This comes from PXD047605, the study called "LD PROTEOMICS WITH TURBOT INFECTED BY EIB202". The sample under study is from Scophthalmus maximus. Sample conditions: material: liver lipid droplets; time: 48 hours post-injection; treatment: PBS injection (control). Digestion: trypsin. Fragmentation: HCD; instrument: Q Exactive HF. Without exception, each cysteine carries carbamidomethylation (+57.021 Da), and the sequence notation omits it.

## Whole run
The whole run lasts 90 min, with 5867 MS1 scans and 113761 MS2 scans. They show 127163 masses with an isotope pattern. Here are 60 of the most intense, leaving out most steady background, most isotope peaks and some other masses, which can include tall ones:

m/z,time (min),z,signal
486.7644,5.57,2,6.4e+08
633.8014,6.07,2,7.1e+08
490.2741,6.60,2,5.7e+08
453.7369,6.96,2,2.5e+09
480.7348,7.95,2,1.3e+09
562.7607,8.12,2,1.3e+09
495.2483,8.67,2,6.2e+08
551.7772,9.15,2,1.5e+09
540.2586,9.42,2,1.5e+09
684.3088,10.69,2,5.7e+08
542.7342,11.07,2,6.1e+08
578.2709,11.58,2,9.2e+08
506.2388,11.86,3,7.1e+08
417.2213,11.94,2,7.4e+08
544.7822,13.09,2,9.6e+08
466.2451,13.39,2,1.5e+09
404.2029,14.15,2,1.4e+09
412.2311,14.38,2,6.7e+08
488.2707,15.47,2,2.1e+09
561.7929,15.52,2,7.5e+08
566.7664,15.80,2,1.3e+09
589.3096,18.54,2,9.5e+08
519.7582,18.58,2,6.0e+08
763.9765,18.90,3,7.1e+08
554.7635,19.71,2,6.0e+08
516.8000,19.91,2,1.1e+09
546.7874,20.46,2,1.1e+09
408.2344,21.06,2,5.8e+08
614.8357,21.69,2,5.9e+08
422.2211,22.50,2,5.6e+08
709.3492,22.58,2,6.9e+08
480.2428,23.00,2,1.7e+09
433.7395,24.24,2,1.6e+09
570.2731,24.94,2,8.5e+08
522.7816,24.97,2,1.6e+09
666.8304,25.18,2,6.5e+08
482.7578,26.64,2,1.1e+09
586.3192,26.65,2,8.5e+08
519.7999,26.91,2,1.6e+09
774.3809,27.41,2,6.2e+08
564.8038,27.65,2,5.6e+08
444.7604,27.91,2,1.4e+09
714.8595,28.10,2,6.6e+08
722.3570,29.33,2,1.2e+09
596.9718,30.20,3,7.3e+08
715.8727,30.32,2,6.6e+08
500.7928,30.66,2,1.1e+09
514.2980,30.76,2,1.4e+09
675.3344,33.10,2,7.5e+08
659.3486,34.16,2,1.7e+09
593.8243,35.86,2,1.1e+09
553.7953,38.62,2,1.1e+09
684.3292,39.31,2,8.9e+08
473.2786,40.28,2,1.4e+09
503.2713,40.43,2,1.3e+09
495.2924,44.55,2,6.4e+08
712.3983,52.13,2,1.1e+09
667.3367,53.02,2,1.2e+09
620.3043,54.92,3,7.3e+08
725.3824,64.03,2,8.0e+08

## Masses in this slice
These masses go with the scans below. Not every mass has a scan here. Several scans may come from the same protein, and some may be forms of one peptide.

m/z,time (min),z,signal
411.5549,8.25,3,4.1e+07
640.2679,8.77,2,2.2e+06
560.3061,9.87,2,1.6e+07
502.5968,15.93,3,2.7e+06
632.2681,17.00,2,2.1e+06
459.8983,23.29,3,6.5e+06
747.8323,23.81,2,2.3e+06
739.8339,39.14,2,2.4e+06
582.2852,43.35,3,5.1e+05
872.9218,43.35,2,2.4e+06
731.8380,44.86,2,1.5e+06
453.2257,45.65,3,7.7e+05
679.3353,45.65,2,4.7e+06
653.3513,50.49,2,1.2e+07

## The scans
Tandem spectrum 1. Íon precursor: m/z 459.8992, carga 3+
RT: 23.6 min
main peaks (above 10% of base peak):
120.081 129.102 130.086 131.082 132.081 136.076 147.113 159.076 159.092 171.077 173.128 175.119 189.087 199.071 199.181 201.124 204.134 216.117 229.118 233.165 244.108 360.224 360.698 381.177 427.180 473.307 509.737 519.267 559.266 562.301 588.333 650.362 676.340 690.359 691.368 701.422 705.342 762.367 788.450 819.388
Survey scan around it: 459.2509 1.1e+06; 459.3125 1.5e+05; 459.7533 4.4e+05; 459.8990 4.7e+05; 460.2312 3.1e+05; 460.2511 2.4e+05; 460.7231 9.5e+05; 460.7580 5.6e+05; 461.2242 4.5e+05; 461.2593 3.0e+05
Fragment assignments: 147.113 y1 +K, 509.737 y8²⁺, 559.266 y9²⁺ +V, 360.224 b3 +LFV, 129.102 y1-H2O, 130.086 y1-NH3, 233.165 a2, 120.081 imm F
Best match: LFVNTHFQEDK, high, 90%
Source protein: Phosphate regulating endopeptidase homolog, X-linked (F2P81_019566, A0A6A4S7H0)
Another precursor seems to contribute: TGGWGTWR, 2+, precursor 460.72. Ions: 159.076 b2, 175.119 y1, 519.267 y4, 705.342 y5, 762.367 y6, 819.388 y7

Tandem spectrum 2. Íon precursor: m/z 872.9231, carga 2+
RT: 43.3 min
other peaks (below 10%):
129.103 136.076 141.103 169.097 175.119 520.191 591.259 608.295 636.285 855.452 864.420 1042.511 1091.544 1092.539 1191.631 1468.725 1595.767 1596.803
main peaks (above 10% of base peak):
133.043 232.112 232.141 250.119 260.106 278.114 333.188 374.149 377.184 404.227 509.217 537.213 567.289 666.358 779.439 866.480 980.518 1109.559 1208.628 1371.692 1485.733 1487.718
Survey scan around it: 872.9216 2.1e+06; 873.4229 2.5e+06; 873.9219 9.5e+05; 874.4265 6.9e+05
Fragment assignments: 175.119 y1 +R, 232.141 y2 +G, 333.188 y3 +T, 404.227 y4 +A, 567.289 y5 +Y, 666.358 y6 +V, 779.439 y7 +L, 866.480 y8 +S, 980.518 y9 +N, 1109.559 y10 +E, 1208.628 y11 +V, 1371.692 y12 +Y, 1485.733 y13 +N, 260.106 b2 +CV, 374.149 b3 +N, 537.213 b4 +Y, 636.285 b5 +V, 1091.544 y10-H2O, 1092.539 y10-NH3, 520.191 b4-NH3, 133.043 a1, 232.112 a2, 509.217 a4, 250.119 internal NY-CO, 278.114 internal NY, 377.184 internal VNY, 136.076 imm Y
Best match: CVNYVENSLVYATGR, very high, 99%
Source protein: Phosphate regulating endopeptidase homolog, X-linked (F2P81_019566, A0A6A4S7H0)

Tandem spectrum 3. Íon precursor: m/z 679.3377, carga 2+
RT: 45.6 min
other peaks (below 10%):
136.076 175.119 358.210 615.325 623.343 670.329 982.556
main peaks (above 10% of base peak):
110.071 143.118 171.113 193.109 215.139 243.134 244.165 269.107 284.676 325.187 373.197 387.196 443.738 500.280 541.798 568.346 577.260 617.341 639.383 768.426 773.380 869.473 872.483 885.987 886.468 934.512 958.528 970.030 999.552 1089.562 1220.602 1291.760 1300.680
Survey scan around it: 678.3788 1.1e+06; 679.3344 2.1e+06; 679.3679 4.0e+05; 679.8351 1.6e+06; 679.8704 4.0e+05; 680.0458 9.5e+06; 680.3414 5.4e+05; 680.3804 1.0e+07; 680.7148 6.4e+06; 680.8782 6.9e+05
Fragment assignments: 175.119 y1 +R, 958.528 y8, 1089.562 y9 +M, 1220.602 y10 +M, 269.107 b2 +HM, 670.329 p-H2O²⁺, 110.071 imm H
Best match: HMMEELIEAVR, high, 90%
Source protein: Phosphate regulating endopeptidase homolog, X-linked (F2P81_019566, A0A6A4S7H0)

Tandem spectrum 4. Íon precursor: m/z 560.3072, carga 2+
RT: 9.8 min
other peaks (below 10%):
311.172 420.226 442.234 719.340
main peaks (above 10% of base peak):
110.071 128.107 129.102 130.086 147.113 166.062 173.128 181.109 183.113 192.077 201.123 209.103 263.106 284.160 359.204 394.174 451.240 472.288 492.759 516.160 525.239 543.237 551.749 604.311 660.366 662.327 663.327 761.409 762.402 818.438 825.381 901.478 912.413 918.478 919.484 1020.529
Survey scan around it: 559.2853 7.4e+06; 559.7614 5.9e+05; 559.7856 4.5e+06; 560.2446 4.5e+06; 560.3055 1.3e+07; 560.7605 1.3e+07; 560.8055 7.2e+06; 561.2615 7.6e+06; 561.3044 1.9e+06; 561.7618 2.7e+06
Fragment assignments: 359.204 y3 +SPR, 472.288 y4 +L, 660.366 y6 +TS, 818.438 y8 +GT, 919.484 y9 +T, 1020.529 y10 +T, 201.123 b2 +VT, 761.409 b8, 901.478 y9-H2O, 451.240 y9-H2O²⁺, 183.113 b2-H2O, 284.160 b3-H2O, 442.234 b5-H2O, 173.128 a2
Best match: VTTGTTSLSPR, high, 90%
Source protein: Phosphate regulating endopeptidase homolog, X-linked (F2P81_019566, A0A6A4S7H0)

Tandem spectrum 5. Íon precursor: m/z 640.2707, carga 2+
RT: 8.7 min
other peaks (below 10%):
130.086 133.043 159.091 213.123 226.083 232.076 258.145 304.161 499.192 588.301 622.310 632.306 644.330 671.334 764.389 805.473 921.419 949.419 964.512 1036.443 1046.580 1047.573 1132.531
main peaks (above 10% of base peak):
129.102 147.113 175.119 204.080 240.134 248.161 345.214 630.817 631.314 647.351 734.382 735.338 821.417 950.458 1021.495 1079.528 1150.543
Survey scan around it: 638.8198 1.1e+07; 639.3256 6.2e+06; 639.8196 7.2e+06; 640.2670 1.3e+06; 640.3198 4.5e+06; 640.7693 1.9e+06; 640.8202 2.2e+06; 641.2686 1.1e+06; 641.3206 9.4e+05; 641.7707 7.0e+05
Fragment assignments: 147.113 y1 +K, 248.161 y2 +T, 345.214 y3 +P, 588.301 y5 +DQ, 735.338 y6 +M[Oxidation], 921.419 y7 +W, 1036.443 y8 +D, 129.102 y1-H2O, 130.086 y1-NH3, 671.334 y6-CH4SO, 226.083 b2-H2O, 159.091 imm W
Best match: ENDWM[Oxidation]DQPTK, high, 90%
Source protein: Phosphate regulating endopeptidase homolog, X-linked (F2P81_019566, A0A6A4S7H0)
Another precursor seems to contribute: KEAESSPFVER, 2+, precursor 639.82. Ions: 175.119 y1, 258.145 b2, 304.161 y2, 647.351 y5, 734.382 y6, 821.417 y7, 950.458 y8, 1021.495 y9, 1150.543 y10

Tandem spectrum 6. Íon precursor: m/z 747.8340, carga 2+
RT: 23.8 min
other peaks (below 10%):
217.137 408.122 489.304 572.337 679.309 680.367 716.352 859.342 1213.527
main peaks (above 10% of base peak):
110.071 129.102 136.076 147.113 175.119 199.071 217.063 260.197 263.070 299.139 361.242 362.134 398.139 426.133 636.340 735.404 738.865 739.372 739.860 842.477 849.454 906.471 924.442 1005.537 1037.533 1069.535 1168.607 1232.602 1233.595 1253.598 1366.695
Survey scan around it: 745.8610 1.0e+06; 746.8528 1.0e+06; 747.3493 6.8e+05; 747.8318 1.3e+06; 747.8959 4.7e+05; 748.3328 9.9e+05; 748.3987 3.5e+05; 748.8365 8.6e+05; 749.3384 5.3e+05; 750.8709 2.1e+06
Fragment assignments: 147.113 y1 +K, 260.197 y2 +L, 361.242 y3 +T, 489.304 y4 +Q, 636.340 y5 +M[Oxidation], 735.404 y6 +V, 849.454 y7 +N, 906.471 y8 +G, 1069.535 y9 +Y, 1232.602 y10 +Y, 263.070 b2 +M[Oxidation]D, 426.133 b3 +Y, 129.102 y1-H2O, 572.337 y5-CH4SO, 842.477 y8-CH4SO, 1005.537 y9-CH4SO, 1168.607 y10-CH4SO, 199.071 b2-CH4SO, 362.134 b3-CH4SO, 408.122 b3-H2O, 398.139 a3, 136.076 imm Y, 1233.595 y10 iso1
Best match: M[Oxidation]DYYGNVM[Oxidation]QTLK, very high, 99%
Source protein: Phosphate regulating endopeptidase homolog, X-linked (F2P81_019566, A0A6A4S7H0)

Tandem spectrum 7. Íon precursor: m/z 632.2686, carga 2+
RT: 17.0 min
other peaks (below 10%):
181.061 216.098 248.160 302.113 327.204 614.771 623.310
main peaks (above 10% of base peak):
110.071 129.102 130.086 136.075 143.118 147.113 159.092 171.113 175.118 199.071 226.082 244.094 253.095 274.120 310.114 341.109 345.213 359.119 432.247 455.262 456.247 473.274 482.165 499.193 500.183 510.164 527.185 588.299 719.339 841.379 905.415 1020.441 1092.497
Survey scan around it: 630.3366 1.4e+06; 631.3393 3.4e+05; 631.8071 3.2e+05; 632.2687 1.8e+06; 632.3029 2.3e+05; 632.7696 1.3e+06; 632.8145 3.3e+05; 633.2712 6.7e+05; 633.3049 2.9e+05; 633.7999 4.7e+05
Against scan 5, the neutral mass is about 16.00 Da lighter. Shared peaks include that scan's y1, y2, y3 and y5. Shifted by that mass: that scan's y6 to 719.339, y7 to 905.415, y8 to 1020.441.
Fragment assignments: 147.113 y1 +K, 248.160 y2 +T, 345.213 y3 +P, 473.274 y4 +Q, 588.299 y5 +D, 719.339 y6 +M, 905.415 y7 +W, 1020.441 y8 +D, 244.094 b2 +EN, 359.119 b3 +D, 129.102 y1-H2O, 130.086 y1-NH3, 327.204 y3-H2O, 455.262 y4-H2O, 456.247 y4-NH3, 226.082 b2-H2O, 341.109 b3-H2O, 527.185 b4-H2O, 216.098 a2, 274.120 internal DW-CO, 302.113 internal DW, 159.092 imm W
Best match: ENDWMDQPTK, very high, 99%
Source protein: Phosphate regulating endopeptidase homolog, X-linked (F2P81_019566, A0A6A4S7H0)

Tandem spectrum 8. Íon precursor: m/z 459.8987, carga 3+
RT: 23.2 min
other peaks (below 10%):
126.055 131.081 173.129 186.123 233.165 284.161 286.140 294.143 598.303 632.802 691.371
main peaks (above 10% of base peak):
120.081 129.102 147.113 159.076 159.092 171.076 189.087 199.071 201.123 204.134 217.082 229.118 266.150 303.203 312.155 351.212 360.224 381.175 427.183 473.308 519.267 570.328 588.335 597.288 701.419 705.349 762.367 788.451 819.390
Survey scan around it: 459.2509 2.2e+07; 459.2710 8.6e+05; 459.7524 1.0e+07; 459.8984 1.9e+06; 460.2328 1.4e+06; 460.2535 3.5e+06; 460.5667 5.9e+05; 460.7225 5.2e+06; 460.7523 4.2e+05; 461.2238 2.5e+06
Fragment assignments: 147.113 y1 +K, 632.802 y10²⁺, 360.224 b3 +LFV, 129.102 y1-H2O, 233.165 a2, 120.081 imm F
Best match: LFVNTHFQEDK, high, 90%
Source protein: Phosphate regulating endopeptidase homolog, X-linked (F2P81_019566, A0A6A4S7H0)
Another precursor seems to contribute: ESLDLGVGK, 2+, precursor 459.25. Ions: 204.134 y2, 217.082 b2, 303.203 y3, 473.308 y5, 588.335 y6, 701.419 y7, 788.451 y8

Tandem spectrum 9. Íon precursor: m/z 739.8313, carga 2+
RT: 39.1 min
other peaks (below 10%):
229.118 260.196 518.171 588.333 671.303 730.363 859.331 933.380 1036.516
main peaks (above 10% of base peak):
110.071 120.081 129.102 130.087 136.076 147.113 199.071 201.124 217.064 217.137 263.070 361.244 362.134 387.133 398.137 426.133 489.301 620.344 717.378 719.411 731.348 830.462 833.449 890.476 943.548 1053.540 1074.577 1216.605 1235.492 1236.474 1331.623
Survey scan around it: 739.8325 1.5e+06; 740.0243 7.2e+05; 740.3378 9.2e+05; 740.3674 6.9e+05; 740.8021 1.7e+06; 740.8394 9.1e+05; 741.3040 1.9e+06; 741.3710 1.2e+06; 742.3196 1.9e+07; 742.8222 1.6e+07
Relative to scan 6, this peptide measures about 16.01 Da lighter. Shared peaks include scan 6's b2, b3, y1, y2, y3 and y4. Shifted by that mass: that scan's y5 to 620.344, y6 to 719.411, y7 to 833.449, y8 to 890.476, y9 to 1053.540.
Fragment assignments: 147.113 y1 +K, 260.196 y2 +L, 361.244 y3 +T, 489.301 y4 +Q, 620.344 y5 +M, 719.411 y6 +V, 833.449 y7 +N, 890.476 y8 +G, 1053.540 y9 +Y, 1216.605 y10 +Y, 1331.623 y11 +D, 263.070 b2 +M[Oxidation]D, 426.133 b3 +Y, 859.331 b7, 129.102 y1-H2O, 130.087 y1-NH3, 1036.516 y9-NH3, 199.071 b2-CH4SO, 362.134 b3-CH4SO, 398.137 a3, 136.076 imm Y
Best match: M[Oxidation]DYYGNVMQTLK, high, 90%
Source protein: Phosphate regulating endopeptidase homolog, X-linked (F2P81_019566, A0A6A4S7H0)
Another precursor seems to contribute: EQM[Oxidation]MLLEAQLEK, 2+, precursor 739.87. Ions: 588.333 y5, 717.378 y6, 830.462 y7, 943.548 y8

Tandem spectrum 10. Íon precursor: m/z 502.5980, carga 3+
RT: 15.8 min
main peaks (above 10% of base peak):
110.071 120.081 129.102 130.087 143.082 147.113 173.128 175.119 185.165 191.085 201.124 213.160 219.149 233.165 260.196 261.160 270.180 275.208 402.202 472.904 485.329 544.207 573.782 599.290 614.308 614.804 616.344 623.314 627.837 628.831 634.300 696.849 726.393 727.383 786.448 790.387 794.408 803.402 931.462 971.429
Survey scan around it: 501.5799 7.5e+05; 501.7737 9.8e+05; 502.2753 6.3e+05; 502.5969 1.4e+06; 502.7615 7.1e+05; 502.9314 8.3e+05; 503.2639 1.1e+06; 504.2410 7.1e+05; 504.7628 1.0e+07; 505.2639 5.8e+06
Against scan 1, the neutral mass is about 128.10 Da heavier. Shared peaks include that scan's y1. Shifted by that mass, divided by the ion's charge: that scan's y8²⁺ to 573.782 (y9²⁺ here), y9²⁺ to 623.314 (y10²⁺ here).
Fragment assignments: 147.113 y1 +K, 275.208 y2 +K, 794.408 y6, 931.462 y7 +H, 573.782 y9²⁺ +NT, 623.314 y10²⁺ +V, 696.849 y11²⁺ +F, 261.160 b2 +LF, 129.102 y1-H2O, 130.087 y1-NH3, 614.308 y10-H2O²⁺, 614.804 y10-NH3²⁺, 233.165 a2, 110.071 imm H, 120.081 imm F
Best match: LFVNTHFQEDKK, very high, 99%
Source protein: Phosphate regulating endopeptidase homolog, X-linked (F2P81_019566, A0A6A4S7H0)

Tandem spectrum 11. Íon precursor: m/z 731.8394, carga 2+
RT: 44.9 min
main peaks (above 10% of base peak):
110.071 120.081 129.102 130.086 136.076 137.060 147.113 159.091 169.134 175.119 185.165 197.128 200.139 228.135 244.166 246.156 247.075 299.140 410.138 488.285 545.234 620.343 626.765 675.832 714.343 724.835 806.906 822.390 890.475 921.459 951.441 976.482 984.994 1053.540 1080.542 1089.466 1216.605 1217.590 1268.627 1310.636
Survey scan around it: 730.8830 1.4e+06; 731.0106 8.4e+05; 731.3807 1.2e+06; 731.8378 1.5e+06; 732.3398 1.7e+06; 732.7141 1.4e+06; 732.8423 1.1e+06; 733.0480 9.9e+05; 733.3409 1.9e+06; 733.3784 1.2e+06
Relative to scan 9, the neutral mass is about 15.98 Da lighter. The peaks in common include scan 9's y1, y5, y8, y9 and y10. Shifted by that mass: scan 9's b3 to 410.138.
Fragment assignments: 147.113 y1 +K, 620.343 y5, 890.475 y8 +GNV, 1053.540 y9 +Y, 1216.605 y10 +Y, 247.075 b2 +MD, 410.138 b3 +Y, 129.102 y1-H2O, 130.086 y1-NH3, 136.076 imm Y
Best match: MDYYGNVMQTLK, high, 90%
Source protein: Phosphate regulating endopeptidase homolog, X-linked (F2P81_019566, A0A6A4S7H0)

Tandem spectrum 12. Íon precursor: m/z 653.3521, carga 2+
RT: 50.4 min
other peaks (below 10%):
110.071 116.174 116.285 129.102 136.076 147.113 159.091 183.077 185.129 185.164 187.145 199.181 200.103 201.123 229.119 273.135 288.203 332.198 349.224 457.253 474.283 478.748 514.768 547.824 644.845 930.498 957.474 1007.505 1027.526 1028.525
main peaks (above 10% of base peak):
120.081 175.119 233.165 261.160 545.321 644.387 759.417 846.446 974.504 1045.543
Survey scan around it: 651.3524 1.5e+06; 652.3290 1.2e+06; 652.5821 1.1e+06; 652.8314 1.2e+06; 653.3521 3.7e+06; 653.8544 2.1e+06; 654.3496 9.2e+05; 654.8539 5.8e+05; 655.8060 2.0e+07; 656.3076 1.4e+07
Fragment assignments: 175.119 y1 +R, 288.203 y2 +L, 474.283 y3 +W, 545.321 y4 +A, 644.387 y5 +V, 759.417 y6 +D, 846.446 y7 +S, 974.504 y8 +Q, 1045.543 y9 +A, 261.160 b2 +FI, 332.198 b3 +A, 457.253 y3-NH3, 957.474 y8-NH3, 478.748 y8-H2O²⁺, 1027.526 y9-H2O, 1028.525 y9-NH3, 233.165 a2, 185.129 internal IA, 200.103 internal AQ, 120.081 imm F, 159.091 imm W
Best match: FIAQSDVAWLR, very high, 99%
Source protein: Phosphate regulating endopeptidase homolog, X-linked (F2P81_019566, A0A6A4S7H0)

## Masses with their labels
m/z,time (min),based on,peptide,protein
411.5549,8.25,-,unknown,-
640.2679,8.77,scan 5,ENDWM[Oxidation]DQPTK,"Phosphate regulating endopeptidase homolog, X-linked (A0A6A4S7H0)"
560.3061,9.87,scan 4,VTTGTTSLSPR,"Phosphate regulating endopeptidase homolog, X-linked (A0A6A4S7H0)"
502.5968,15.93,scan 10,LFVNTHFQEDKK,"Phosphate regulating endopeptidase homolog, X-linked (A0A6A4S7H0)"
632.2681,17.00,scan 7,ENDWMDQPTK,"Phosphate regulating endopeptidase homolog, X-linked (A0A6A4S7H0)"
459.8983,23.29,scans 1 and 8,LFVNTHFQEDK,"Phosphate regulating endopeptidase homolog, X-linked (A0A6A4S7H0)"
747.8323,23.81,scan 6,M[Oxidation]DYYGNVM[Oxidation]QTLK,"Phosphate regulating endopeptidase homolog, X-linked (A0A6A4S7H0)"
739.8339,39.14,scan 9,M[Oxidation]DYYGNVMQTLK,"Phosphate regulating endopeptidase homolog, X-linked (A0A6A4S7H0)"
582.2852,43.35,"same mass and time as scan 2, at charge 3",CVNYVENSLVYATGR,"Phosphate regulating endopeptidase homolog, X-linked (A0A6A4S7H0)"
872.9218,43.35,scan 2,CVNYVENSLVYATGR,"Phosphate regulating endopeptidase homolog, X-linked (A0A6A4S7H0)"
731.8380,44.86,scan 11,MDYYGNVMQTLK,"Phosphate regulating endopeptidase homolog, X-linked (A0A6A4S7H0)"
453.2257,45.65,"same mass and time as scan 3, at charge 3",HMMEELIEAVR,"Phosphate regulating endopeptidase homolog, X-linked (A0A6A4S7H0)"
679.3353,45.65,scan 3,HMMEELIEAVR,"Phosphate regulating endopeptidase homolog, X-linked (A0A6A4S7H0)"
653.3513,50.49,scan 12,FIAQSDVAWLR,"Phosphate regulating endopeptidase homolog, X-linked (A0A6A4S7H0)"

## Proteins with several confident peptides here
- Scans 1, 2, 3, 4, 5, 6, 7, 8, 9, 10, 11 and 12: 8 peptides of Phosphate regulating endopeptidase homolog, X-linked (F2P81_019566, A0A6A4S7H0). These scans cover residues 365-375, 379-416, 426-435 and 473-495 of its 762 residues.